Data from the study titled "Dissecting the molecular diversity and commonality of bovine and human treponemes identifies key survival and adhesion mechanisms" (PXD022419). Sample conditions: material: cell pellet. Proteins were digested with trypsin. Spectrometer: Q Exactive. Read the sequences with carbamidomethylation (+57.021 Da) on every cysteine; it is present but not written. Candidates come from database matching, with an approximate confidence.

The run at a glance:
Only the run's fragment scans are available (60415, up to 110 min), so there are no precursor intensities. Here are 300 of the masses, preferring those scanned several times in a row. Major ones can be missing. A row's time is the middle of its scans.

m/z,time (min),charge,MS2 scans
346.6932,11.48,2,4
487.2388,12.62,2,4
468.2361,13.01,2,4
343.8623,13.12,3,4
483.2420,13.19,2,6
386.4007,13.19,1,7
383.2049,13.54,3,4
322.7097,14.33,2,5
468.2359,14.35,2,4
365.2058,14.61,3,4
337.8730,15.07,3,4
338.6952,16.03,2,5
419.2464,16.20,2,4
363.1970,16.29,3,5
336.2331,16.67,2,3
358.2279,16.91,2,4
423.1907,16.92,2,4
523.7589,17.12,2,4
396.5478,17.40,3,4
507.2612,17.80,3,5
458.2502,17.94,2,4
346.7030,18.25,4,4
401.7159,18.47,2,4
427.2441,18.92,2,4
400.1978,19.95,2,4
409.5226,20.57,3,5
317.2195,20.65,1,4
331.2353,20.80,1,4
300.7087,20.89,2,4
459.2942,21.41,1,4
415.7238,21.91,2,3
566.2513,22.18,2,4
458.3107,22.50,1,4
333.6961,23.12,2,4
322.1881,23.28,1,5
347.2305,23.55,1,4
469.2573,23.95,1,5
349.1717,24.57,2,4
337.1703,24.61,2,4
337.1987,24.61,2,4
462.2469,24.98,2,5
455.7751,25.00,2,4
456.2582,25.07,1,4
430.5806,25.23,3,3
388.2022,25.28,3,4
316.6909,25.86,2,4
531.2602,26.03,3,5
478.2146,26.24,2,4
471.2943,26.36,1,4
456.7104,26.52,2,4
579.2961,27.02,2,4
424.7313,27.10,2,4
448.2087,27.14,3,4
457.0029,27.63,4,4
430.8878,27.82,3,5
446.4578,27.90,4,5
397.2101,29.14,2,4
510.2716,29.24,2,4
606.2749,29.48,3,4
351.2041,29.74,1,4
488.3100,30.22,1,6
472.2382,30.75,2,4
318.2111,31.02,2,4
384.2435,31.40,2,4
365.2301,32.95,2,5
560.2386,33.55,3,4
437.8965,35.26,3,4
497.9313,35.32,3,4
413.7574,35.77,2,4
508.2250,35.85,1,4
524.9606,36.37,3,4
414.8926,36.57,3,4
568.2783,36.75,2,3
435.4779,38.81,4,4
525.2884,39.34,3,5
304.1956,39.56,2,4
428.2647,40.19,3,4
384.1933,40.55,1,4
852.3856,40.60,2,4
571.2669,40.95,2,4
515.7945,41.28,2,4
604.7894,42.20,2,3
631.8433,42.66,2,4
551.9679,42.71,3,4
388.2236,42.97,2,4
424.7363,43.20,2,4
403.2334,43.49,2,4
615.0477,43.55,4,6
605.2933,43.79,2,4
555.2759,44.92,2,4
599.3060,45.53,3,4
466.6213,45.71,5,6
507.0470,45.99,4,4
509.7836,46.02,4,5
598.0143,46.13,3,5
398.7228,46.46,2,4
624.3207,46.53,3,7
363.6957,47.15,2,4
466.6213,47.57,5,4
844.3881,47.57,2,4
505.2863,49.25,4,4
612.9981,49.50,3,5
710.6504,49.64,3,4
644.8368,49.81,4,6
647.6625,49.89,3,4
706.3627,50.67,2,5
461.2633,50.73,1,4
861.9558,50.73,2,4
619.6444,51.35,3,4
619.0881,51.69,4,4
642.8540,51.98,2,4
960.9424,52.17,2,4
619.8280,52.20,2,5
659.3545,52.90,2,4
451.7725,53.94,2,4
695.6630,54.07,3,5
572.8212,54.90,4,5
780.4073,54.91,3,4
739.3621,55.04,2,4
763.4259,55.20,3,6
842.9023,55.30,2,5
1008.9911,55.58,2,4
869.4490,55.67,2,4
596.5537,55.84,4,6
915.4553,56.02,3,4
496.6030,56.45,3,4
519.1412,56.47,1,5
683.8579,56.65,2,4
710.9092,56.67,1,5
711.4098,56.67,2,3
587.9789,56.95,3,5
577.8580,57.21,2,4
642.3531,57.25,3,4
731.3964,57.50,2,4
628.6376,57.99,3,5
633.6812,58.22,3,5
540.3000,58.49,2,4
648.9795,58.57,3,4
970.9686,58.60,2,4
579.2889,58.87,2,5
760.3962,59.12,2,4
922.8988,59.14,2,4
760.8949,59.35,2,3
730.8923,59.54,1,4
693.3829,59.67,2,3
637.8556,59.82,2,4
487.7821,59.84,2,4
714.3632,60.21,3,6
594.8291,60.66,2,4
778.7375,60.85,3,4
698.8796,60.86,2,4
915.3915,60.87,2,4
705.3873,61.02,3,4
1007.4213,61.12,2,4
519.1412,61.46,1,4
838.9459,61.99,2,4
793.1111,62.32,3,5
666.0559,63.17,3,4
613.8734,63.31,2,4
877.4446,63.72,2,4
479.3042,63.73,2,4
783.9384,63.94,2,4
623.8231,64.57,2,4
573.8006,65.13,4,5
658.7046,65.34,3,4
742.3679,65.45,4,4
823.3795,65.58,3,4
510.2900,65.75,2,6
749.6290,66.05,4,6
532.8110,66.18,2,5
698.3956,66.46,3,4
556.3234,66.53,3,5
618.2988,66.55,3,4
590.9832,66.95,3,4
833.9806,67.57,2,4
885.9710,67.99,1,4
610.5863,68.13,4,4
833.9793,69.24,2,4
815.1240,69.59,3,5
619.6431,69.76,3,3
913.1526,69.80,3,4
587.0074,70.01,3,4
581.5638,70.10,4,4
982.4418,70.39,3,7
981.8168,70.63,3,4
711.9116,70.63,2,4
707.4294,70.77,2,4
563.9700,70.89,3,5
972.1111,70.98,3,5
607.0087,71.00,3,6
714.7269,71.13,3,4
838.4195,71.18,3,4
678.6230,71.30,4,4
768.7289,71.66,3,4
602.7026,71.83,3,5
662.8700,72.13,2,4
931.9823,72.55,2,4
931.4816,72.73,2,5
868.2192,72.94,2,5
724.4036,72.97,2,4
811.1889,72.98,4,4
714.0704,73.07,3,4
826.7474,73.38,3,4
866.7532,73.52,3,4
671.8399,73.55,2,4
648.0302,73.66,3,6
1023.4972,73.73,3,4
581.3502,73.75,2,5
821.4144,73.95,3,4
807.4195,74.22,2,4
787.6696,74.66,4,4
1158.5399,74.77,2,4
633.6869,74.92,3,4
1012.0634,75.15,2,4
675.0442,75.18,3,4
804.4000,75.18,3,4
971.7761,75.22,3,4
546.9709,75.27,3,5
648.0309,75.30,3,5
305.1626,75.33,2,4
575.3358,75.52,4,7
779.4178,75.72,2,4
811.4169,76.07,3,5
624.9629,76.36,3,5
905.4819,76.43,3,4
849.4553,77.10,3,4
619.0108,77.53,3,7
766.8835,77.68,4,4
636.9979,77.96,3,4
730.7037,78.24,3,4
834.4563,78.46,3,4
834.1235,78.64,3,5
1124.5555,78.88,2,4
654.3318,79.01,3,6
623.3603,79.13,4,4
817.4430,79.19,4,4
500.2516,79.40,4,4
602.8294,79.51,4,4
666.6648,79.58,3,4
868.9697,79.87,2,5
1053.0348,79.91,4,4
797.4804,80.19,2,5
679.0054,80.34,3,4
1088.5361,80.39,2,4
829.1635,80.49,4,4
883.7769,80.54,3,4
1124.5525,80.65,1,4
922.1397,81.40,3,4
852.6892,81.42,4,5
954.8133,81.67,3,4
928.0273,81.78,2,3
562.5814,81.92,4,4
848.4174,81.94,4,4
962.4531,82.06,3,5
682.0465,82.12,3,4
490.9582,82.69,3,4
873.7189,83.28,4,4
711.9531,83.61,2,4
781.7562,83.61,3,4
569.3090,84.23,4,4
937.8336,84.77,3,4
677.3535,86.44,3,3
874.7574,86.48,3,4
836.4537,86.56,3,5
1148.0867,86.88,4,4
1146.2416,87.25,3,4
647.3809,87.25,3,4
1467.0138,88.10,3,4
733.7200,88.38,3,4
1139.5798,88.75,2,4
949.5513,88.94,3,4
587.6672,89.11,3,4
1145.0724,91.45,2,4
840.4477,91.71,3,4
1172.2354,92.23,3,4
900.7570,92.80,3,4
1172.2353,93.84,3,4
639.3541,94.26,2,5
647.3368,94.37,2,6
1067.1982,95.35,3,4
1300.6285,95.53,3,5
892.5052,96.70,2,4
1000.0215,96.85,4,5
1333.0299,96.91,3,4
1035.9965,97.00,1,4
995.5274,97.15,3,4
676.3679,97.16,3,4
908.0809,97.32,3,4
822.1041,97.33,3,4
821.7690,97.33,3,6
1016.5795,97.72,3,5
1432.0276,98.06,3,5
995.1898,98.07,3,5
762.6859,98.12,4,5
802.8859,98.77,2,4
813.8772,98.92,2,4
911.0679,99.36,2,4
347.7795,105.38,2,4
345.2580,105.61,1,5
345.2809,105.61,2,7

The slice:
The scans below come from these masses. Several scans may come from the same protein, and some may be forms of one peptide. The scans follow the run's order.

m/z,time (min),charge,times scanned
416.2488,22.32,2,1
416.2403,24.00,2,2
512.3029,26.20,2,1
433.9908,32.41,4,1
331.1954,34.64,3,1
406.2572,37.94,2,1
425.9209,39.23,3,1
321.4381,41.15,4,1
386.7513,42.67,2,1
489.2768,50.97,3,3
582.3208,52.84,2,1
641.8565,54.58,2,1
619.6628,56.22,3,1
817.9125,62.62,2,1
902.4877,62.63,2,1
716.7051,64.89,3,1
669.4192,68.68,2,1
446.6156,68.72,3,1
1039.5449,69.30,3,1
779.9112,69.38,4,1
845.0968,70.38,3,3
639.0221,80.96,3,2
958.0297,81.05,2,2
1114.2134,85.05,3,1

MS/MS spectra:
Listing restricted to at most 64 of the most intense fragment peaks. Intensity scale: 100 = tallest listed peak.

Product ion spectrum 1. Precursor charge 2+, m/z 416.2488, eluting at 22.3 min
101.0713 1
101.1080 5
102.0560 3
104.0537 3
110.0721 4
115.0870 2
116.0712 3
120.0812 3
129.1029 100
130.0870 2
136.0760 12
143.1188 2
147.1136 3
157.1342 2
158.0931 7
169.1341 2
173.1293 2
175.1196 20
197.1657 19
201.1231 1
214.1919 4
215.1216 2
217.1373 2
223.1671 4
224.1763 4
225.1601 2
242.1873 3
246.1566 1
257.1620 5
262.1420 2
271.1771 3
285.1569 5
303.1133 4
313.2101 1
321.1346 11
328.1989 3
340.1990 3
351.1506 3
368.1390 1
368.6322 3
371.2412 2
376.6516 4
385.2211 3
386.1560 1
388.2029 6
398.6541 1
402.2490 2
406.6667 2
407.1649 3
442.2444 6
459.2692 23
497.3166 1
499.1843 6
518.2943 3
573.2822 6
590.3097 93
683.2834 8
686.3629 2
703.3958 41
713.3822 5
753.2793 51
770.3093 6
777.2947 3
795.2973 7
Fragment matches:
- 175.1196: y1
- 402.2490: y4
- 459.2692: y5
- 590.3097: y6
- 703.3958: y7
- 242.1873: b2
- 158.0931: y1-NH3
- 271.1771: y2-NH3
- 328.1989: y3-NH3
- 385.2211: y4-NH3
- 442.2444: y5-NH3
- 573.2822: y6-NH3
- 686.3629: y7-NH3
- 224.1763: b2-H2O
- 225.1601: b2-NH3
- 101.1080: a1
- 214.1919: a2
- 285.1569: GGGL internal
- 303.1133: MGGG internal
- 104.0537: imm M
Peptide candidates:
1) KIMGGGLR (prob. 99%)
Source protein: L-allo-threonine aldolase (ltaA, A0A0B7GZ73, Treponema phagedenis)

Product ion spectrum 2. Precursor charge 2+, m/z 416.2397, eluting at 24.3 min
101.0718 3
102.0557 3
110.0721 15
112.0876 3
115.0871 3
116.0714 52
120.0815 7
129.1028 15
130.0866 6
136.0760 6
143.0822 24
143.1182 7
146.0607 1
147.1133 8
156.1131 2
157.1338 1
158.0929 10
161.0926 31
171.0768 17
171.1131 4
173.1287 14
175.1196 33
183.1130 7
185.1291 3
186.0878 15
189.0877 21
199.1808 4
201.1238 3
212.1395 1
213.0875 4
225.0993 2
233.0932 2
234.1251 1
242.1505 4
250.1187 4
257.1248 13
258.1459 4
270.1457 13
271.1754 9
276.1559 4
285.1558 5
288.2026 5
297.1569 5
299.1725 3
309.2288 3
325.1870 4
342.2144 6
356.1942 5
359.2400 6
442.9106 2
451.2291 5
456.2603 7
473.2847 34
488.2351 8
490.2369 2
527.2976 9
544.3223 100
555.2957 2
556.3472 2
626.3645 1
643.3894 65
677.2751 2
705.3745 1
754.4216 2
Fragment matches:
- 175.1196: y1
- 288.2026: y2
- 359.2400: y3
- 473.2847: y4
- 544.3223: y5
- 643.3894: y6
- 189.0877: b2
- 158.0929: y1-NH3
- 271.1754: y2-NH3
- 342.2144: y3-NH3
- 456.2603: y4-NH3
- 527.2976: y5-NH3
- 626.3645: y6-NH3
- 171.0768: b2-H2O
- 270.1457: b3-H2O
- 161.0926: a2
- 143.1182: VA-CO internal
- 157.1338: AL-CO internal
- 171.1131: VA internal
- 173.1287: TV-CO internal
- 183.1130: TV-H2O internal
- 185.1291: AL internal
- 186.0878: AN internal
- 201.1238: TV internal
- 257.1248: ANA internal
- 285.1558: VAN internal
- 299.1725: NAL internal
- 356.1942: VANA internal
- 112.0876: imm R-NH3
Peptide candidates:
1) STVANALR (prob. 99%)
Source protein: ParB/RepB/Spo0J family partition protein (parB, A0A0B7GWC7, Treponema phagedenis)

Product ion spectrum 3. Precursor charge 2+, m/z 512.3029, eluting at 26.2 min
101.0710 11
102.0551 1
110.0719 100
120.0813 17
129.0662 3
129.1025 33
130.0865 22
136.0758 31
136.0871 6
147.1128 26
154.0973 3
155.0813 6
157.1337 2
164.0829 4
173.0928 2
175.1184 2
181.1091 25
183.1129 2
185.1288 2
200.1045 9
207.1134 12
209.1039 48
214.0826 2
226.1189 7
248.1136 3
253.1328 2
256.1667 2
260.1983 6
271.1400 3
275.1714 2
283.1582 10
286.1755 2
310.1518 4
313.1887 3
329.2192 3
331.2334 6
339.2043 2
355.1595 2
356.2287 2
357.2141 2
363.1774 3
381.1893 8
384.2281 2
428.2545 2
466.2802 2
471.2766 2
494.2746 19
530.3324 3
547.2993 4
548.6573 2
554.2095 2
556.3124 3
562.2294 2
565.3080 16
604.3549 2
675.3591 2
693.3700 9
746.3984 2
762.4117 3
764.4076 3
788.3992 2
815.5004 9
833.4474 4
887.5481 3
Fragment matches:
- 147.1128: y1
- 260.1983: y2
- 331.2334: y3
- 530.3324: y5
- 815.5004: y8
- 209.1039: b2
- 310.1518: b3
- 381.1893: b4
- 494.2746: b5
- 565.3080: b6
- 283.1582: b6++
- 693.3700: b7
- 764.4076: b8
- 129.1025: y1-H2O
- 130.0865: y1-NH3
- 363.1774: b4-H2O
- 547.2993: b6-H2O
- 675.3591: b7-H2O
- 746.3984: b8-H2O
- 181.1091: a2
- 466.2802: a5
- 155.0813: AT-H2O internal
- 157.1337: AL-CO internal
- 173.0928: AT internal
- 185.1288: AL internal
- 200.1045: AQ internal
- 256.1667: ALA internal
- 271.1400: AQA internal
- 286.1755: TAL internal
- 313.1887: LAQ internal
- 357.2141: ATAL internal
- 384.2281: ALAQ internal
- 101.0710: imm Q
- 110.0719: imm H
Peptide candidates:
1) HATALAQALK (prob. 99%)
Source protein: L-allo-threonine aldolase (ltaA, A0A0B7GZ73, Treponema phagedenis)

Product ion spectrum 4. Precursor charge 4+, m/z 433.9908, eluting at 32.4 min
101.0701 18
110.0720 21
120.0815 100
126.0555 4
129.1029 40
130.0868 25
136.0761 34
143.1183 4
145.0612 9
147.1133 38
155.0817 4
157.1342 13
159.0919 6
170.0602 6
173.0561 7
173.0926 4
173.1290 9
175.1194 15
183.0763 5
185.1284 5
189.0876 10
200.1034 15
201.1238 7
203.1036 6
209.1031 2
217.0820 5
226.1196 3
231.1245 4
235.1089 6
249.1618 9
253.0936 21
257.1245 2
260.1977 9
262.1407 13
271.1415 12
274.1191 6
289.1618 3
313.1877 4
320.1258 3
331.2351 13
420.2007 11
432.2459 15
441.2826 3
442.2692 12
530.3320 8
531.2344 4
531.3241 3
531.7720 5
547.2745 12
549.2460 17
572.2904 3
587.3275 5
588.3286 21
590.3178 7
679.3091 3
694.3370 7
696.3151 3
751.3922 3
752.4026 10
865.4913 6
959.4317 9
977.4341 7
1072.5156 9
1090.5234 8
Relative to scan 3, this peptide measures about 709.34 Da heavier. Shared peaks include scan 3's y1, y2, y3 and y5. Moved by the same mass: scan 3's b4 to 1090.5234 (b10 here).
Fragment matches:
- 147.1133: y1
- 260.1977: y2
- 331.2351: y3
- 530.3320: y5
- 201.1238: b2
- 1090.5234: b10
- 129.1029: y1-H2O
- 130.0868: y1-NH3
- 441.2826: y4-H2O
- 442.2692: y4-NH3
- 1072.5156: b10-H2O
- 173.1290: a2
- 271.1415: AQA internal
- 313.1877: LAQ internal
- 101.0701: imm Q
- 110.0720: imm H
Peptide candidates:
1) LSEDHKHATALAQALK (prob. 90%)
Source protein: L-allo-threonine aldolase (ltaA, A0A0B7GZ73, Treponema phagedenis)

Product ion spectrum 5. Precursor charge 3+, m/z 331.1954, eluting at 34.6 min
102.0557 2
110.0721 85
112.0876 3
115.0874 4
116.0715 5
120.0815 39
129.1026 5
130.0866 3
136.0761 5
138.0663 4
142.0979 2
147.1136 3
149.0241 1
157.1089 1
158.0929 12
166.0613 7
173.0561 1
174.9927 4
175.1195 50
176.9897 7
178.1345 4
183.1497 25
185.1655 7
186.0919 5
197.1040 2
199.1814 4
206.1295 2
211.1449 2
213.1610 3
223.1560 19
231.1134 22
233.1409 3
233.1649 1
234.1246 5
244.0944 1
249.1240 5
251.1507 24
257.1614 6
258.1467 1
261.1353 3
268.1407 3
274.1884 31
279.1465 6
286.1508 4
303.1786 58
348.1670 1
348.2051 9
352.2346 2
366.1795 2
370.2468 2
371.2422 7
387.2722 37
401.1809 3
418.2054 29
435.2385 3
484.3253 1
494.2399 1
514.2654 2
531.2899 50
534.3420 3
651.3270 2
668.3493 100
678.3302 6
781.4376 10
Fragment matches:
- 175.1195: y1
- 303.1786: y3
- 418.2054: y4
- 531.2899: y5
- 668.3493: y6
- 781.4376: y7
- 211.1449: b2
- 157.1089: y1-H2O
- 158.0929: y1-NH3
- 286.1508: y3-NH3
- 401.1809: y4-NH3
- 514.2654: y5-NH3
- 651.3270: y6-NH3
- 183.1497: a2
- 173.0561: DG internal
- 223.1560: IH-CO internal
- 244.0944: DGA internal
- 251.1507: IH internal
- 348.2051: PIH internal
- 366.1795: HLD internal
- 110.0721: imm H
- 112.0876: imm R-NH3
Peptide candidates:
1) LPIHLDGAR (prob. 99%)
Source protein: L-allo-threonine aldolase (ltaA, A0A0B7GZ73, Treponema phagedenis)

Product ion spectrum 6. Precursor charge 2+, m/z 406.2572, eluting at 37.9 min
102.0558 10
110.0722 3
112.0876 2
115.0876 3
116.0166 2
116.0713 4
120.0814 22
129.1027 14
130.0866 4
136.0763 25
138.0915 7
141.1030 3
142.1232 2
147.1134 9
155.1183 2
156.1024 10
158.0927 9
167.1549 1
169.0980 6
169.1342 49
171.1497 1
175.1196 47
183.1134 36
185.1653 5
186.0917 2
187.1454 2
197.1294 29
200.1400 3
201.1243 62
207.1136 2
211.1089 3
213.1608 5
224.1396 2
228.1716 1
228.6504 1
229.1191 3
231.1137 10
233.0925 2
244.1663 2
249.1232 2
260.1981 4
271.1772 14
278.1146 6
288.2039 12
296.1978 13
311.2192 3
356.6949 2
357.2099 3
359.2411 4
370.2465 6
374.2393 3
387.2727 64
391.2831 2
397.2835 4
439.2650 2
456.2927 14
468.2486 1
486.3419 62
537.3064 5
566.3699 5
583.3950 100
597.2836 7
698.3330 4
Fragment matches:
- 175.1196: y1
- 288.2039: y2
- 387.2727: y3
- 486.3419: y4
- 583.3950: y5
- 229.1191: b2
- 158.0927: y1-NH3
- 271.1772: y2-NH3
- 370.2465: y3-NH3
- 566.3699: y5-NH3
- 211.1089: b2-H2O
- 102.0558: a1
- 201.1243: a2
- 169.1342: VP-CO internal
- 185.1653: VL-CO internal
- 197.1294: VP internal
- 213.1608: VL internal
- 296.1978: VPV internal
- 112.0876: imm R-NH3
Peptide candidates:
1) EVPVVLR (prob. 98%)
Source protein: ParB/RepB/Spo0J family partition protein (parB, A0A0B7GWC7, Treponema phagedenis)

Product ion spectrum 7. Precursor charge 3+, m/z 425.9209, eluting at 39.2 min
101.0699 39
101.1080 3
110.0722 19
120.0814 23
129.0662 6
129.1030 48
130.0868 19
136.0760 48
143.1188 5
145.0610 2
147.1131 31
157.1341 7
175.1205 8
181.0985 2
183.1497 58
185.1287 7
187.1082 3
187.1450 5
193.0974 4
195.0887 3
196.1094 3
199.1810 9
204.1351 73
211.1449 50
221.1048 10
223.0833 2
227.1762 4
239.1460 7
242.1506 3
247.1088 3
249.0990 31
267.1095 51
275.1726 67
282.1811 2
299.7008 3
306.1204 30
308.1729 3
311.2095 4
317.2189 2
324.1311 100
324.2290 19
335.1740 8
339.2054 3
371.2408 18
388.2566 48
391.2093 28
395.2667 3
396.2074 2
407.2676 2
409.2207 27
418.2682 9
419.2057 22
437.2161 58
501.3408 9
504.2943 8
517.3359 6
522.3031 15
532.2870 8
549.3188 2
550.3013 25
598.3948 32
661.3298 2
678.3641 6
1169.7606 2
Fragment matches:
- 147.1131: y1
- 204.1351: y2
- 275.1726: y3
- 388.2566: y4
- 501.3408: y5
- 598.3948: y6
- 299.7008: y6++
- 267.1095: b2
- 324.1311: b3
- 437.2161: b4
- 550.3013: b5
- 678.3641: b6
- 129.1030: y1-H2O
- 130.0868: y1-NH3
- 187.1082: y2-NH3
- 249.0990: b2-H2O
- 306.1204: b3-H2O
- 419.2057: b4-H2O
- 532.2870: b5-H2O
- 661.3298: b6-NH3
- 409.2207: a4
- 522.3031: a5
- 129.0662: AG internal
- 157.1341: IA-CO internal
- 183.1497: PI-CO internal
- 185.1287: IA internal
- 195.0887: HG internal
- 199.1810: II-CO internal
- 211.1449: PI internal
- 227.1762: II internal
- 242.1506: IQ internal
- 308.1729: HGI internal
- 324.2290: PII internal
- 339.2054: IQP internal
- 395.2667: PIIA internal
- 101.0699: imm Q
- 101.1080: imm K
- 110.0722: imm H
Peptide candidates:
1) EHGIIQPIIAGK (prob. 99%)
Source protein: ParB/RepB/Spo0J family partition protein (parB, A0A0B7GWC7, Treponema phagedenis)

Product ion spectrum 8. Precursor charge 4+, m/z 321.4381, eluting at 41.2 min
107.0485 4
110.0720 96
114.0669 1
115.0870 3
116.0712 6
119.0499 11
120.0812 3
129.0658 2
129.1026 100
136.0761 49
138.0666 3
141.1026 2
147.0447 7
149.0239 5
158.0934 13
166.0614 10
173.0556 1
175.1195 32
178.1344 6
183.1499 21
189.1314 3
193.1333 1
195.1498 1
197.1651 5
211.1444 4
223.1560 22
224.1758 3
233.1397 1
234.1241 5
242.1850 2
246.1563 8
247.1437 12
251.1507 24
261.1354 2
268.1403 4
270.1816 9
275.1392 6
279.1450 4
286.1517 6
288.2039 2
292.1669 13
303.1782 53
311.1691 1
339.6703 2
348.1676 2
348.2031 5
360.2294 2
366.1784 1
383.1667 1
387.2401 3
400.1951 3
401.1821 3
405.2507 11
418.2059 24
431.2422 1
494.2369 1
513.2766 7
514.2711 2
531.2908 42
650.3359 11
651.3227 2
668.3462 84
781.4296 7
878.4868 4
Against scan 5, the neutral mass is about 291.16 Da heavier. Recurring here: scan 5's y1, y3, y4, y5, y6 and y7.
Fragment matches:
- 175.1195: y1
- 246.1563: y2
- 303.1782: y3
- 418.2059: y4
- 531.2908: y5
- 668.3462: y6
- 781.4296: y7
- 878.4868: y8
- 292.1669: b2
- 405.2507: b3
- 158.0934: y1-NH3
- 286.1517: y3-NH3
- 400.1951: y4-H2O
- 401.1821: y4-NH3
- 513.2766: y5-H2O
- 650.3359: y6-H2O
- 651.3227: y6-NH3
- 275.1392: b2-NH3
- 387.2401: b3-H2O
- 129.0658: GA internal
- 173.0556: DG internal
- 183.1499: LP-CO internal
- 211.1444: LP internal
- 223.1560: IH-CO internal
- 242.1850: KL internal
- 251.1507: IH internal
- 348.2031: PIH internal
- 366.1784: HLD internal
- 110.0720: imm H
- 136.0761: imm Y
Peptide candidates:
1) YKLPIHLDGAR (prob. 99%)
Source protein: L-allo-threonine aldolase (ltaA, A0A0B7GZ73, Treponema phagedenis)

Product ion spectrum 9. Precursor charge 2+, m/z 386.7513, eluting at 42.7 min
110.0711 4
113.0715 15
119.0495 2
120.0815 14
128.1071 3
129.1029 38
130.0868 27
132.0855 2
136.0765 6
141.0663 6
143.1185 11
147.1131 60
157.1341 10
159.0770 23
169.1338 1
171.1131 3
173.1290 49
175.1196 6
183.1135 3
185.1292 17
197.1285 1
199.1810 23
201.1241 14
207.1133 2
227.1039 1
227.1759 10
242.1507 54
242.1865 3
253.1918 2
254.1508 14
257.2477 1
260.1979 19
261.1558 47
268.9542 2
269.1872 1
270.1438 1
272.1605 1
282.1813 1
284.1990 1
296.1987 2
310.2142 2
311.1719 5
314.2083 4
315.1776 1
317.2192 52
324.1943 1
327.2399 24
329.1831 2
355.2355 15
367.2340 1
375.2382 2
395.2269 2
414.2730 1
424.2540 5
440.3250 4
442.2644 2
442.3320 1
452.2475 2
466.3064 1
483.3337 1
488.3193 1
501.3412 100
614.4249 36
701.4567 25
Fragment matches:
- 147.1131: y1
- 260.1979: y2
- 317.2192: y3
- 501.3412: y5
- 614.4249: y6
- 701.4567: y7
- 159.0770: b2
- 272.1605: b3
- 129.1029: y1-H2O
- 130.0868: y1-NH3
- 242.1865: y2-H2O
- 141.0663: b2-H2O
- 254.1508: b3-H2O
- 367.2340: b4-H2O
- 143.1185: GL-CO internal
- 157.1341: LA-CO internal
- 171.1131: GL internal
- 173.1290: SI-CO internal
- 183.1135: SI-H2O internal
- 185.1292: LA internal
- 199.1810: IL-CO internal
- 201.1241: SI internal
- 227.1759: IL internal
- 242.1507: LAG internal
- 296.1987: SIL-H2O internal
- 314.2083: SIL internal
- 355.2355: ILAG internal
Peptide candidates:
1) ASILAGLK (prob. 99%)
Source protein: ParB/RepB/Spo0J family partition protein (parB, A0A0B7GWC7, Treponema phagedenis)

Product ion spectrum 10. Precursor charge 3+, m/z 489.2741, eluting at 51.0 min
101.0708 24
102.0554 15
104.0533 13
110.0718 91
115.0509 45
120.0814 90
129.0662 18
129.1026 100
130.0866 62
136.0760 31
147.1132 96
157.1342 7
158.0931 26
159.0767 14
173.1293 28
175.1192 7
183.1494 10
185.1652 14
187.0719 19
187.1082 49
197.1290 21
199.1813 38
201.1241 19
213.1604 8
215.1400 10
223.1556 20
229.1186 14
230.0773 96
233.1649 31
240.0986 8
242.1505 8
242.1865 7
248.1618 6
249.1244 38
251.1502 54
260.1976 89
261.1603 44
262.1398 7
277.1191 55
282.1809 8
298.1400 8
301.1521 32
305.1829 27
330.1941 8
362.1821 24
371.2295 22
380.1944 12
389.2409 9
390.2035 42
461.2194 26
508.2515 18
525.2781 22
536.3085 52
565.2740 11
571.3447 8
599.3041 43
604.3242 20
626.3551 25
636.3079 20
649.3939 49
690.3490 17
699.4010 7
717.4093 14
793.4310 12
Fragment matches:
- 147.1132: y1
- 248.1618: y2
- 305.1829: y3
- 604.3242: y6
- 717.4093: y7
- 251.1502: b2
- 380.1944: b3
- 508.2515: b4
- 636.3079: b5
- 129.1026: y1-H2O
- 130.0866: y1-NH3
- 201.1241: y4-NH3++
- 699.4010: y7-H2O
- 362.1821: b3-H2O
- 223.1556: a2
- 242.1505: ALG internal
- 101.0708: imm Q
- 102.0554: imm E
- 110.0718: imm H
Peptide candidates:
1) HLEQQLIDALGTK (prob. 99%)
Source protein: ParB/RepB/Spo0J family partition protein (parB, A0A0B7GWC7, Treponema phagedenis)

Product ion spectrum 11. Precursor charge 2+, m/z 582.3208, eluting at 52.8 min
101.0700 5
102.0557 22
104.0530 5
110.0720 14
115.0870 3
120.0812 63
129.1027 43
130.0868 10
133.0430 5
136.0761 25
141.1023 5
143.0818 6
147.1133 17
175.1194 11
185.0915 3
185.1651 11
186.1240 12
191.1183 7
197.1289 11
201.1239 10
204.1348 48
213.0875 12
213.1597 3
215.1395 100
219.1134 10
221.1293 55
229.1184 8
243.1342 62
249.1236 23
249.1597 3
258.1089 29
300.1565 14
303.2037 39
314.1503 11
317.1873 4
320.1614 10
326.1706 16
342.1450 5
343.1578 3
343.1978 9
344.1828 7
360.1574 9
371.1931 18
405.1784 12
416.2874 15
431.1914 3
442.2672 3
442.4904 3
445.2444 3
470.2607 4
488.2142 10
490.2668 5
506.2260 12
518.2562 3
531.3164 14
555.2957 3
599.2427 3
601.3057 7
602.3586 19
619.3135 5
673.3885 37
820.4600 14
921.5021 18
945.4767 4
Fragment matches:
- 147.1133: y1
- 204.1348: y2
- 303.2037: y3
- 416.2874: y4
- 531.3164: y5
- 602.3586: y6
- 673.3885: y7
- 820.4600: y8
- 921.5021: y9
- 243.1342: b2
- 344.1828: b3
- 129.1027: y1-H2O
- 130.0868: y1-NH3
- 186.1240: y2-H2O
- 326.1706: b3-H2O
- 215.1395: a2
- 115.0870: AA-CO internal
- 143.0818: AA internal
- 185.1651: LV-CO internal
- 191.1183: FA-CO internal
- 201.1239: DL-CO internal
- 213.1597: LV internal
- 219.1134: FA internal
- 221.1293: TF-CO internal
- 229.1184: DL internal
- 249.1236: TF internal
- 258.1089: AAD internal
- 300.1565: ADL internal
- 320.1614: TFA internal
- 371.1931: AADL internal
- 405.1784: FAAD internal
- 102.0557: imm E
- 120.0812: imm F
Peptide candidates:
1) LETFAADLVGK (prob. 99%)
Source protein: L-allo-threonine aldolase (ltaA, A0A0B7GZ73, Treponema phagedenis)

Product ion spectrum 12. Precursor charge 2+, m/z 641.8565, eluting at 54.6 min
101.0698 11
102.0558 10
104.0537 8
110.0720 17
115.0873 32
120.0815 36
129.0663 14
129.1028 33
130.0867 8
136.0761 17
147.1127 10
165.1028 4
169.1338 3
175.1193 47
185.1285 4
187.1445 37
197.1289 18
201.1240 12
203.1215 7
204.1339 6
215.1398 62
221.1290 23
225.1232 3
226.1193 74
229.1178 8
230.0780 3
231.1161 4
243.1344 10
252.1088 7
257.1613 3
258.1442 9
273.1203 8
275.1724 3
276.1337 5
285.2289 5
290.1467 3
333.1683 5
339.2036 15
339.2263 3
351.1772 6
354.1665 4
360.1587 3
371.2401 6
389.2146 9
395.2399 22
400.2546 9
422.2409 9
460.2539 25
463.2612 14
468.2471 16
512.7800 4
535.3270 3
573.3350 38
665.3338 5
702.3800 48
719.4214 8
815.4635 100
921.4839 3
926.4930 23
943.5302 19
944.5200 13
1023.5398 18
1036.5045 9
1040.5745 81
Fragment matches:
- 175.1193: y1
- 290.1467: y2
- 389.2146: y3
- 460.2539: y4
- 573.3350: y5
- 702.3800: y6
- 815.4635: y7
- 943.5302: y8
- 1040.5745: y9
- 243.1344: b2
- 468.2471: b4
- 273.1203: y2-NH3
- 926.4930: y8-NH3
- 463.2612: y8-H2O++
- 1023.5398: y9-NH3
- 225.1232: b2-H2O
- 102.0558: a1
- 215.1398: a2
- 185.1285: IA internal
- 226.1193: PQ internal
- 339.2036: IPQ internal
- 101.0698: imm Q
Peptide candidates:
1) EIPQLEIAVDR (prob. 99%)
Source protein: L-allo-threonine aldolase (ltaA, A0A0B7GZ73, Treponema phagedenis)

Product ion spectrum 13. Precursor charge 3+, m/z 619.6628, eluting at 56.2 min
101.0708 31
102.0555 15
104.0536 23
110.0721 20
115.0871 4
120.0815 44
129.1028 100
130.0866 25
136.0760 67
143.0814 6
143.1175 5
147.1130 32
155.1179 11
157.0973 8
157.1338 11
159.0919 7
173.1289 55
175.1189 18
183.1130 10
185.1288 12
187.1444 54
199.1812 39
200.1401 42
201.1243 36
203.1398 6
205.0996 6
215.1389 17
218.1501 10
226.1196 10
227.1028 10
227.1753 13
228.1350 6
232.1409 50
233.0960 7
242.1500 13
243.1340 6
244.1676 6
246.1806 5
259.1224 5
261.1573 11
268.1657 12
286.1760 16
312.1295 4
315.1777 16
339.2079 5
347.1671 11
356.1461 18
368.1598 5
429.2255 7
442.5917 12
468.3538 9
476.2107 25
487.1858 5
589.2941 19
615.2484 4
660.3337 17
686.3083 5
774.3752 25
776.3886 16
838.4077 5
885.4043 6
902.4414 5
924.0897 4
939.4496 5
Fragment matches:
- 175.1189: y1
- 232.1409: y2
- 347.1671: y3
- 476.2107: y4
- 589.2941: y5
- 660.3337: y6
- 774.3752: y7
- 902.4414: y8
- 227.1753: b2
- 468.3538: b4
- 885.4043: y8-NH3
- 199.1812: a2
- 356.1461: PEE internal
- 487.1858: PEEM internal
- 615.2484: PEEMQ internal
- 101.0708: imm Q
- 102.0555: imm E
- 104.0536: imm M
Peptide candidates:
1) LLKLPEEMQNAIEDGR as its M+1 isotope (prob. 99%)
Source protein: ParB/RepB/Spo0J family partition protein (parB, A0A0B7GWC7, Treponema phagedenis)

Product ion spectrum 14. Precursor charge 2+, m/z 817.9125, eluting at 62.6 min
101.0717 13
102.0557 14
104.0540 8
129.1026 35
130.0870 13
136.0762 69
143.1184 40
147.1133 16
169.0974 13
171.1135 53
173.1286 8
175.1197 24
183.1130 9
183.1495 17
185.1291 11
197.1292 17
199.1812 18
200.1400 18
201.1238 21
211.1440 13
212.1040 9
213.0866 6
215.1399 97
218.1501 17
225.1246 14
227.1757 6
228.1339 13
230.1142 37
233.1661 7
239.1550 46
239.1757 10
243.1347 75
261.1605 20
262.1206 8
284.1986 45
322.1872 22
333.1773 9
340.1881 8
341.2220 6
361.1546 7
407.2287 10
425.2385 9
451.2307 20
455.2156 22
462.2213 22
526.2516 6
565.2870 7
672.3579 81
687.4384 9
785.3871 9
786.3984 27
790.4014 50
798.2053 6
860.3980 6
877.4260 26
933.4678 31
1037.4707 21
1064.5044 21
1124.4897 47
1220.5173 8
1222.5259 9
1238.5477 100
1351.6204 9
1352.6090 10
Fragment matches:
- 175.1197: y1
- 322.1872: y2
- 565.2870: y4
- 790.4014: y6
- 877.4260: y7
- 1037.4707: y8
- 1124.4897: y9
- 1238.5477: y10
- 1351.6204: y11
- 171.1135: b2
- 284.1986: b3
- 860.3980: y7-NH3
- 1220.5173: y10-H2O
- 143.1184: a2
- 341.2220: LIN internal
- 101.0717: imm Q
Peptide candidates:
1) GILINSCSPQGWFR (prob. 99%)
Source protein: L-allo-threonine aldolase (ltaA, A0A0B7GZ73, Treponema phagedenis)

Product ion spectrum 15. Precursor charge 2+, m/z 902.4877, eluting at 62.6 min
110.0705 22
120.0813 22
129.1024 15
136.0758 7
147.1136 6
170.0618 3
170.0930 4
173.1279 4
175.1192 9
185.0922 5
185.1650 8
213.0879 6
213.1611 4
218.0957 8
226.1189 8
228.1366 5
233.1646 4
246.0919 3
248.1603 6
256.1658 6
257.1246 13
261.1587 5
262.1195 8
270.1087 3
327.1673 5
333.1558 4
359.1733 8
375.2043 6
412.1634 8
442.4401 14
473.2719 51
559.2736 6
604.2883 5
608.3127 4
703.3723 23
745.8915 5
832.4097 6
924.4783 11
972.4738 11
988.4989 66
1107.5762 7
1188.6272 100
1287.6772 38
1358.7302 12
Fragment matches:
- 175.1192: y1
- 832.4097: y7
- 988.4989: y9
- 1188.6272: y11
- 1287.6772: y12
- 1358.7302: y13
- 261.1587: b2
- 375.2043: b3
- 703.3723: b7
- 233.1646: a2
- 257.1246: NAA internal
- 262.1195: FN internal
- 333.1558: FNA internal
- 120.0813: imm F
Peptide candidates:
1) LFNAAVSLGVEANEITR (prob. 99%)
Source protein: L-allo-threonine aldolase (ltaA, A0A0B7GZ73, Treponema phagedenis)

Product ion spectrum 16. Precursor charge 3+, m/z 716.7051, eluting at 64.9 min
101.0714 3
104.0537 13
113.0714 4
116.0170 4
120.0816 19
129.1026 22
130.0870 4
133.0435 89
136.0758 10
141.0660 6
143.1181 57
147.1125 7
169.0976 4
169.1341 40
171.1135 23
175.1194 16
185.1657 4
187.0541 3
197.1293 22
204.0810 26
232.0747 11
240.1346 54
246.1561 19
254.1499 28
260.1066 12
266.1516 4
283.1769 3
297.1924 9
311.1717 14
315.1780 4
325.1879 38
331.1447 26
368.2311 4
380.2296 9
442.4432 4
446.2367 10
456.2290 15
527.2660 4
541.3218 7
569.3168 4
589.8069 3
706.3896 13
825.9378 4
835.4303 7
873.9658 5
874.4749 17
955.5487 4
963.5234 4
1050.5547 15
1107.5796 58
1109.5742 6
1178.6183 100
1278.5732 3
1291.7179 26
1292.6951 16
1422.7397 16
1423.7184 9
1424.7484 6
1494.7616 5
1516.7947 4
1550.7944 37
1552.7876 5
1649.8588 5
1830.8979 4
Fragment matches:
- 175.1194: y1
- 246.1561: y2
- 446.2367: y4
- 706.3896: y6
- 835.4303: y7
- 963.5234: y8
- 1050.5547: y9
- 1107.5796: y10
- 1178.6183: y11
- 589.8069: y11++
- 1291.7179: y12
- 1422.7397: y13
- 1550.7944: y15
- 1649.8588: y16
- 873.9658: y17++
- 171.1135: b2
- 331.1447: b3
- 143.1181: a2
- 169.0976: AP internal
- 169.1341: PV-CO internal
- 197.1293: PV internal
- 204.0810: CA-CO internal
- 232.0747: CA internal
- 254.1499: PVG internal
- 260.1066: GAM internal
- 325.1879: APVG internal
- 456.2290: PVGAM internal
- 104.0537: imm M
- 120.0816: imm F
- 133.0435: imm C(cam)
Peptide candidates:
1) GLCAPVGAMLAGSKEFIAEAR (prob. 99%)
Source protein: L-allo-threonine aldolase (ltaA, A0A0B7GZ73, Treponema phagedenis)

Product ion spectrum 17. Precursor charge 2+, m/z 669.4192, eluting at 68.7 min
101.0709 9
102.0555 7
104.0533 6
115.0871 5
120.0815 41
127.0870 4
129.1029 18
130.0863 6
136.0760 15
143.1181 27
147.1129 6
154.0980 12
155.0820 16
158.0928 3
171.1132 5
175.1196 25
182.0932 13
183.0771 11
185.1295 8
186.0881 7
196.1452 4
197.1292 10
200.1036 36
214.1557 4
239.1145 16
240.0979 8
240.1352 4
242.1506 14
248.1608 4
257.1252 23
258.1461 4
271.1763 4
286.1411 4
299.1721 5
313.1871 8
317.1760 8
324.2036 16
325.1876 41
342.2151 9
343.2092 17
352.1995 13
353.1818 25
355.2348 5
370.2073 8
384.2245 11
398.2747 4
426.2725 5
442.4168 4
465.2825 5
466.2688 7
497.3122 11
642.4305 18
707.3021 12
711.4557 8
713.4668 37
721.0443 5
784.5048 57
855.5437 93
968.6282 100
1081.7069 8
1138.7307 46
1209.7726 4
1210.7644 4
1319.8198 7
Fragment matches:
- 175.1196: y1
- 642.4305: y6
- 713.4668: y7
- 784.5048: y8
- 855.5437: y9
- 968.6282: y10
- 1081.7069: y11
- 1138.7307: y12
- 1209.7726: y13
- 200.1036: b2
- 257.1252: b3
- 370.2073: b4
- 158.0928: y1-NH3
- 271.1763: y2-NH3
- 342.2151: y3-NH3
- 182.0932: b2-H2O
- 183.0771: b2-NH3
- 239.1145: b3-H2O
- 240.0979: b3-NH3
- 352.1995: b4-H2O
- 353.1818: b4-NH3
- 465.2825: b5-H2O
- 466.2688: b5-NH3
- 101.0709: a1
- 143.1181: GI-CO internal
- 171.1132: GI internal
- 185.1295: LA internal
- 242.1506: AGI internal
- 313.1871: AAGL internal
- 355.2348: AGIL internal
Peptide candidates:
1) QAGILAAAGLIALR (prob. 99%)
Source protein: L-allo-threonine aldolase (ltaA, A0A0B7GZ73, Treponema phagedenis)

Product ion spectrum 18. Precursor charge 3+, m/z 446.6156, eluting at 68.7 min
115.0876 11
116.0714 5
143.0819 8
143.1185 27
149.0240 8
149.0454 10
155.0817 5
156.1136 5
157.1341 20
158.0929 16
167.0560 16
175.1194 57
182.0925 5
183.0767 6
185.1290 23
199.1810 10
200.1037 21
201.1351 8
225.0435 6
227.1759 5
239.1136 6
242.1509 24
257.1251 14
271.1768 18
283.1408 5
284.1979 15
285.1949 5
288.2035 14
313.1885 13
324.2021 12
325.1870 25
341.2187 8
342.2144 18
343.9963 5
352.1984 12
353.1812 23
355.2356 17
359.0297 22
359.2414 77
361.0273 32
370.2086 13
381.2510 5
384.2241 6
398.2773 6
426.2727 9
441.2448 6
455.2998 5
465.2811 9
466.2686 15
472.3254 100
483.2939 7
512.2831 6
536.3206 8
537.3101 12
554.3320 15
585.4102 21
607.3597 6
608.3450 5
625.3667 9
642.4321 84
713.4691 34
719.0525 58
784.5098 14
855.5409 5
Same neutral mass as scan 17, at another charge and at about the same time. The peaks in common include scan 17's b2, b3, b4, y1, y6, y7, y8 and y9.
Fragment matches:
- 175.1194: y1
- 288.2035: y2
- 359.2414: y3
- 472.3254: y4
- 585.4102: y5
- 642.4321: y6
- 713.4691: y7
- 784.5098: y8
- 855.5409: y9
- 200.1037: b2
- 257.1251: b3
- 370.2086: b4
- 483.2939: b5
- 554.3320: b6
- 625.3667: b7
- 158.0929: y1-NH3
- 271.1768: y2-NH3
- 342.2144: y3-NH3
- 455.2998: y4-NH3
- 182.0925: b2-H2O
- 183.0767: b2-NH3
- 239.1136: b3-H2O
- 352.1984: b4-H2O
- 353.1812: b4-NH3
- 465.2811: b5-H2O
- 466.2686: b5-NH3
- 536.3206: b6-H2O
- 537.3101: b6-NH3
- 607.3597: b7-H2O
- 608.3450: b7-NH3
- 115.0876: AA-CO internal
- 143.0819: AA internal
- 157.1341: LA-CO internal
- 185.1290: LA internal
- 199.1810: IL-CO internal
- 227.1759: IL internal
- 242.1509: AGI internal
- 284.1979: GIL internal
- 313.1885: AAGL internal
- 355.2356: AGIL internal
Peptide candidates:
1) QAGILAAAGLIALR (prob. 99%)
Source protein: L-allo-threonine aldolase (ltaA, A0A0B7GZ73, Treponema phagedenis)

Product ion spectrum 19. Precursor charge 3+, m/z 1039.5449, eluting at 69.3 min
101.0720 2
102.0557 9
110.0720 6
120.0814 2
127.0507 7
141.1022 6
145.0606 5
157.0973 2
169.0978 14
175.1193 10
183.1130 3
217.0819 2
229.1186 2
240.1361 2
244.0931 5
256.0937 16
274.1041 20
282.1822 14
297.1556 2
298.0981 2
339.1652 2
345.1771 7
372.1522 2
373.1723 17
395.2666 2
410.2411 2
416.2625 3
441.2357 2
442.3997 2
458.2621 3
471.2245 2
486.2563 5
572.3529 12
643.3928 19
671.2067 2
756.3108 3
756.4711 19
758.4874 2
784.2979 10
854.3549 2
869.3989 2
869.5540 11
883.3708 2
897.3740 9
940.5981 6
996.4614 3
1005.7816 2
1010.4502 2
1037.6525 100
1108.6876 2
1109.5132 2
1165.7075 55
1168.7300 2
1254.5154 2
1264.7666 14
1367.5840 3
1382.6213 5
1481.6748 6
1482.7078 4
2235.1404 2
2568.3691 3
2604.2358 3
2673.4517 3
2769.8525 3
Fragment matches:
- 175.1193: y1
- 416.2625: y3
- 572.3529: y5
- 643.3928: y6
- 756.4711: y7
- 869.5540: y8
- 940.5981: y9
- 1037.6525: y10
- 1108.6876: y11
- 1165.7075: y12
- 1264.7666: y13
- 145.0606: b2
- 274.1041: b3
- 373.1723: b4
- 486.2563: b5
- 1382.6213: b12
- 1481.6748: b13
- 127.0507: b2-H2O
- 256.0937: b3-H2O
- 996.4614: b18-NH3++
- 345.1771: a4
- 458.2621: a5
- 141.1022: AP-CO internal
- 157.0973: VG internal
- 169.0978: AP internal
- 217.0819: SE internal
- 229.1186: EV internal
- 240.1361: APA internal
- 244.0931: NE internal
- 282.1822: PAI internal
- 297.1556: GAPA internal
- 298.0981: CH internal
- 372.1522: QNE internal
- 395.2666: PAII internal
- 471.2245: VQNE internal
- 101.0720: imm Q
- 102.0557: imm E
- 110.0720: imm H
Peptide candidates:
1) GSEVILDEECHIVQNEVGAPAIIAGVQLR (prob. 99%)
Source protein: L-allo-threonine aldolase (ltaA, A0A0B7GZ73, Treponema phagedenis)

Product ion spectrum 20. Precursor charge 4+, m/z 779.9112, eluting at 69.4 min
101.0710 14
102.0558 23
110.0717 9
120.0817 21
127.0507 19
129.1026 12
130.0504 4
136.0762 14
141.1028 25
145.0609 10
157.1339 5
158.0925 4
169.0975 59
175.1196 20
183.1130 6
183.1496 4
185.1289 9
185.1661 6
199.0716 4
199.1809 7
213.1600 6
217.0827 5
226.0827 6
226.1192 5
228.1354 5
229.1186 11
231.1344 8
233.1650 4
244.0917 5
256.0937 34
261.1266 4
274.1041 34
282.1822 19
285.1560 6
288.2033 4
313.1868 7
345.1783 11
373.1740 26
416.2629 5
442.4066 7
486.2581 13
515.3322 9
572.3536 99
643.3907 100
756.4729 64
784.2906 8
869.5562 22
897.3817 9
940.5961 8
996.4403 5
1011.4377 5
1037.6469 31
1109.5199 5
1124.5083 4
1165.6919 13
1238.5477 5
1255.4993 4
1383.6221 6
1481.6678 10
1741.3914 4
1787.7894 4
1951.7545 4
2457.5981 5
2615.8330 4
Same neutral mass as scan 19, at another charge and at about the same time. Shared peaks include that scan's y1, y3, y5, y6, y7, y8, y9 and y10.
Fragment matches:
- 175.1196: y1
- 288.2033: y2
- 416.2629: y3
- 515.3322: y4
- 572.3536: y5
- 643.3907: y6
- 756.4729: y7
- 869.5562: y8
- 940.5961: y9
- 1037.6469: y10
- 145.0609: b2
- 274.1041: b3
- 373.1740: b4
- 486.2581: b5
- 158.0925: y1-NH3
- 127.0507: b2-H2O
- 256.0937: b3-H2O
- 345.1783: a4
- 141.1028: AP-CO internal
- 157.1339: AI-CO internal
- 169.0975: AP internal
- 185.1289: AI internal
- 185.1661: VI-CO internal
- 199.0716: SE-H2O internal
- 213.1600: VI internal
- 217.0827: SE internal
- 226.0827: NE-H2O internal
- 226.1192: GAP internal
- 228.1354: VQ internal
- 229.1186: EV internal
- 244.0917: NE internal
- 282.1822: PAI internal
- 285.1560: GVQ internal
- 101.0710: imm Q
- 102.0558: imm E
- 110.0717: imm H
Peptide candidates:
1) GSEVILDEECHIVQNEVGAPAIIAGVQLR (prob. 99%)
Source protein: L-allo-threonine aldolase (ltaA, A0A0B7GZ73, Treponema phagedenis)

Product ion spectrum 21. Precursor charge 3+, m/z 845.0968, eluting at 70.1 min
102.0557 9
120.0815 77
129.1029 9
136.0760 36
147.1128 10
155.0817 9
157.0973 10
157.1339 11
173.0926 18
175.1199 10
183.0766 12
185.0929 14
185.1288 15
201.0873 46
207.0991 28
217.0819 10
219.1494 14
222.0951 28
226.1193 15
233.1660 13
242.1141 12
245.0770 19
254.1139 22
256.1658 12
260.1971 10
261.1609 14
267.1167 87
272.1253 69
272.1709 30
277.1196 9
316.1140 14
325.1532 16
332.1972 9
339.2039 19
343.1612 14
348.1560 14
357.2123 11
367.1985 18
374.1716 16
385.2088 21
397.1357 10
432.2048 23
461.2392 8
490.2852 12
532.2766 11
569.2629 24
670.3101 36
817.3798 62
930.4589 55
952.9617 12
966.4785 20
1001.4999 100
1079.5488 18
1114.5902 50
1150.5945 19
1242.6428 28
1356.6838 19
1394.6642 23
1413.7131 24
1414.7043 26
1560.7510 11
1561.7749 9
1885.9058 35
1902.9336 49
Fragment matches:
- 175.1199: y1
- 272.1709: y2
- 432.2048: y3
- 569.2629: y4
- 670.3101: y5
- 817.3798: y6
- 930.4589: y7
- 1001.4999: y8
- 1114.5902: y9
- 1242.6428: y10
- 1356.6838: y11
- 1413.7131: y12
- 1902.9336: y17
- 201.0873: b2
- 272.1253: b3
- 385.2088: b4
- 532.2766: b5
- 1885.9058: y17-NH3
- 183.0766: b2-H2O
- 254.1139: b3-H2O
- 367.1985: b4-H2O
- 102.0557: a1
- 173.0926: a2
- 357.2123: a4
- 157.0973: PS-CO internal
- 157.1339: AL-CO internal
- 185.0929: PS internal
- 185.1288: AL internal
- 233.1660: LF-CO internal
- 242.1141: PSG internal
- 256.1658: AAL internal
- 261.1609: LF internal
- 332.1972: ALF internal
- 343.1612: PSGT internal
- 120.0815: imm F
- 1414.7043: y12 13C
Peptide candidates:
1) EAALFVPSGTFGNQLALFTHCPR (prob. 99%)
Source protein: L-allo-threonine aldolase (ltaA, A0A0B7GZ73, Treponema phagedenis)

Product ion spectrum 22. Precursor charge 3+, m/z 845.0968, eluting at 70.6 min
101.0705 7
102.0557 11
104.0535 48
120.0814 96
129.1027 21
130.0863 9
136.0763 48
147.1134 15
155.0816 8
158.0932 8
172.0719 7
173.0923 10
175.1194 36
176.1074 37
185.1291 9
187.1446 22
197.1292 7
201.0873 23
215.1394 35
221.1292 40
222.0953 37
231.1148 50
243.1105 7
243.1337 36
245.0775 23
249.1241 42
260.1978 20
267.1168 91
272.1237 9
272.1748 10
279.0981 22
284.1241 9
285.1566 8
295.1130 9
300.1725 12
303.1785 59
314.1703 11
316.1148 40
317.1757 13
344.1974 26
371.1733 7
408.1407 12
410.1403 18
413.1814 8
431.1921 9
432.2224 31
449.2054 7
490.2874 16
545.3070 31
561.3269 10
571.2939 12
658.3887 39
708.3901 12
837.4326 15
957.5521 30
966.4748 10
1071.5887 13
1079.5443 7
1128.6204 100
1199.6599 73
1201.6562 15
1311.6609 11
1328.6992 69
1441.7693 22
Fragment matches:
- 175.1194: y1
- 272.1748: y2
- 201.0873: b2
- 272.1237: b3
- 158.0932: y1-NH3
- 102.0557: a1
- 173.0923: a2
- 101.0705: imm Q
- 120.0814: imm F
Peptide candidates:
1) EAALFVPSGTFGNQLALFTHCPR (prob. 50%)
2) TLYHCIACYGNYSLMRIRLK as its M+1 isotope (prob. 20%)
3) something else (prob. 30%)
The evidence is split between these peptides.
Source protein: L-allo-threonine aldolase (ltaA, A0A0B7GZ73, Treponema phagedenis), if the peptide is right
Further peaks fit a co-eluting peptide: FTIEAGNLWLIEQR, 2+, precursor 845.46. Ions: b2 249.1241, y2 303.1785, y3 432.2224, y4 545.3070, y5 658.3887, y7 957.5521, y8 1071.5887, y9 1128.6204, y10 1199.6599, y11 1328.6992

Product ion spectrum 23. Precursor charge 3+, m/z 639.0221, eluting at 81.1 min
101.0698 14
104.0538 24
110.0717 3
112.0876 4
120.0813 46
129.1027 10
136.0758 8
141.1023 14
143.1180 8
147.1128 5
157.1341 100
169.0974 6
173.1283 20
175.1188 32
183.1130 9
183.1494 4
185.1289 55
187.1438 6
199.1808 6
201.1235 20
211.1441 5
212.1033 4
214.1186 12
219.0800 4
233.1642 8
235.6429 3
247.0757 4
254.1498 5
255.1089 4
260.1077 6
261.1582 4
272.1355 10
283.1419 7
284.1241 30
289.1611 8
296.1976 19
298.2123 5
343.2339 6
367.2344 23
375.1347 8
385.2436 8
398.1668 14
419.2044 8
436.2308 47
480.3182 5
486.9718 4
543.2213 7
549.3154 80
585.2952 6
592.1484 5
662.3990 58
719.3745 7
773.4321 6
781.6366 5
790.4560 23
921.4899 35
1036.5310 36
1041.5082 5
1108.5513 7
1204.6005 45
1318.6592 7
Fragment matches:
- 175.1188: y1
- 289.1611: y2
- 436.2308: y3
- 549.3154: y4
- 662.3990: y5
- 790.4560: y6
- 921.4899: y7
- 1036.5310: y8
- 1204.6005: y10
- 1318.6592: y11
- 185.1289: b2
- 298.2123: b3
- 385.2436: b4
- 272.1355: y2-NH3
- 419.2044: y3-NH3
- 773.4321: y6-NH3
- 367.2344: b4-H2O
- 480.3182: b5-H2O
- 157.1341: a2
- 141.1023: PA-CO internal
- 169.0974: PA internal
- 173.1283: LS-CO internal
- 183.1130: LS-H2O internal
- 201.1235: LS internal
- 212.1033: NP internal
- 214.1186: VN internal
- 219.0800: DM-CO internal
- 233.1642: LF-CO internal
- 247.0757: DM internal
- 260.1077: MQ internal
- 261.1582: LF internal
- 283.1419: NPA internal
- 284.1241: PAD internal
- 375.1347: DMQ internal
- 398.1668: NPAD internal
- 543.2213: PADMQ internal
- 101.0698: imm Q
- 104.0538: imm M
- 112.0876: imm R-NH3
- 120.0813: imm F
Peptide candidates:
1) AILSLVNPADMQILFNR (prob. 99%)
Source protein: ParB/RepB/Spo0J family partition protein (parB, A0A0B7GWC7, Treponema phagedenis)

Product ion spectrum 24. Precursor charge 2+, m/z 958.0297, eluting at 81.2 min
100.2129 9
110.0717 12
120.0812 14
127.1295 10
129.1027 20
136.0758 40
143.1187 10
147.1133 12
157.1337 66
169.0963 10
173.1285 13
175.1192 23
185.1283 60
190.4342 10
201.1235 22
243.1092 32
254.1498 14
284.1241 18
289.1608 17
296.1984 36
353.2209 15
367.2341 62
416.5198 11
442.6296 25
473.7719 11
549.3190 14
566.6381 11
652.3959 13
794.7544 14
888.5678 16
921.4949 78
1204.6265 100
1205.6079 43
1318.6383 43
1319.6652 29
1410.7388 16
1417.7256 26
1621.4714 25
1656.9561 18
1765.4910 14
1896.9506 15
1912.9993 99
The same neutral mass as scan 23, at another charge and at about the same time. Recurring here: that scan's b2, y1, y2, y4, y7, y10 and y11.
Fragment matches:
- 175.1192: y1
- 289.1608: y2
- 549.3190: y4
- 921.4949: y7
- 1204.6265: y10
- 1318.6383: y11
- 1417.7256: y12
- 185.1283: b2
- 367.2341: b4-H2O
- 157.1337: a2
- 169.0963: PA internal
- 173.1285: LS-CO internal
- 201.1235: LS internal
- 284.1241: PAD internal
- 120.0812: imm F
Peptide candidates:
1) AILSLVNPADMQILFNR (prob. 99%)
Source protein: ParB/RepB/Spo0J family partition protein (parB, A0A0B7GWC7, Treponema phagedenis)

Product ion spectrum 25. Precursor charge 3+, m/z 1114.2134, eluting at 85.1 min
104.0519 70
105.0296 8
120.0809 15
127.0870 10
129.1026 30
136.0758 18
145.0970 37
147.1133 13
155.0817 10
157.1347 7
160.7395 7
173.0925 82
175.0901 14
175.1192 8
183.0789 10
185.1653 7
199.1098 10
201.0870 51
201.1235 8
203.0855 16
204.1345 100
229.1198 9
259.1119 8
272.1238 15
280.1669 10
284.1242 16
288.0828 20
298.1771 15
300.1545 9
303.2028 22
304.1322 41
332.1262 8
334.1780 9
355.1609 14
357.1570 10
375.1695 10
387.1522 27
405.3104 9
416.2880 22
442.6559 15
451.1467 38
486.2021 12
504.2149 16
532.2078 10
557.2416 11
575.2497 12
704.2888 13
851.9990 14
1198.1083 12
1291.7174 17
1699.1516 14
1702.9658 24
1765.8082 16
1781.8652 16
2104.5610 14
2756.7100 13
Compared with scan 11, this peptide measures about 2176.99 Da heavier. Shared peaks include that scan's y1, y2, y3 and y4.
Fragment matches:
- 147.1133: y1
- 204.1345: y2
- 303.2028: y3
- 416.2880: y4
- 1291.7174: y12
- 173.0925: b2
- 304.1322: b3
- 375.1695: b4
- 504.2149: b5
- 575.2497: b6
- 704.2888: b7
- 129.1026: y1-H2O
- 155.0817: b2-H2O
- 357.1570: b4-H2O
- 486.2021: b5-H2O
- 557.2416: b6-H2O
- 145.0970: a2
- 175.0901: AM-CO internal
- 199.1098: PT internal
- 201.0870: AE internal
- 201.1235: TV internal
- 203.0855: AM internal
- 229.1198: EV internal
- 272.1238: AEA internal
- 280.1669: PTV-H2O internal
- 288.0828: GDD internal
- 298.1771: PTV internal
- 300.1545: AEV internal
- 332.1262: MAE internal
- 387.1522: VGDD internal
- 451.1467: YGDD internal
- 104.0519: imm M
- 120.0809: imm F
- 136.0758: imm Y
Peptide candidates:
1) TAMAEAEVGDDVYGDDPTVIKLETFAADLVGK (prob. 90%)
Source protein: L-allo-threonine aldolase (ltaA, A0A0B7GZ73, Treponema phagedenis)

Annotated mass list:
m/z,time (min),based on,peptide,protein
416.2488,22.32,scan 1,KIMGGGLR,ltaA
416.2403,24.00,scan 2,STVANALR,parB
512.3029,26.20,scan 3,HATALAQALK,ltaA
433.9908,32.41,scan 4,LSEDHKHATALAQALK,ltaA
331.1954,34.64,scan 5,LPIHLDGAR,ltaA
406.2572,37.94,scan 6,EVPVVLR,parB
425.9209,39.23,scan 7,EHGIIQPIIAGK,parB
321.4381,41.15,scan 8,YKLPIHLDGAR,ltaA
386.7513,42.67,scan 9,ASILAGLK,parB
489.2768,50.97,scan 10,HLEQQLIDALGTK,parB
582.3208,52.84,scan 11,LETFAADLVGK,ltaA
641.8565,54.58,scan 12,EIPQLEIAVDR,ltaA
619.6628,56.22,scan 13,LLKLPEEMQNAIEDGR as its M+1 isotope,parB
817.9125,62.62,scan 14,GILINSCSPQGWFR,ltaA
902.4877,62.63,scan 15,LFNAAVSLGVEANEITR,ltaA
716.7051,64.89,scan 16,GLCAPVGAMLAGSKEFIAEAR,ltaA
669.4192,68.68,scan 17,QAGILAAAGLIALR,ltaA
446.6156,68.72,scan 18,QAGILAAAGLIALR,ltaA
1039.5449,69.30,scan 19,GSEVILDEECHIVQNEVGAPAIIAGVQLR,ltaA
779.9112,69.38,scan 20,GSEVILDEECHIVQNEVGAPAIIAGVQLR,ltaA
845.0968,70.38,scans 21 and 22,EAALFVPSGTFGNQLALFTHCPR,ltaA
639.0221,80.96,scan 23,AILSLVNPADMQILFNR,parB
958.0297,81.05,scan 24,AILSLVNPADMQILFNR,parB
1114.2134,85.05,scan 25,TAMAEAEVGDDVYGDDPTVIKLETFAADLVGK,ltaA

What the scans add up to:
- Scans 1, 3, 4, 5, 8, 11, 12, 14, 15, 16, 17, 18, 19, 20, 21 and 25: 14 peptides of L-allo-threonine aldolase (ltaA, A0A0B7GZ73, Treponema phagedenis). These scans cover residues 39-122, 181-208, 220-240, 244-265, 271-297 and 326-339 of its 363 residues. Scan 22 may belong here too.
- Scans 2, 6, 7, 9, 10, 13, 23 and 24: 7 peptides of ParB/RepB/Spo0J family partition protein (parB, A0A0B7GWC7, Treponema phagedenis). These scans cover residues 70-81, 98-112, 165-188, 196-212 and 259-271 of its 303 residues.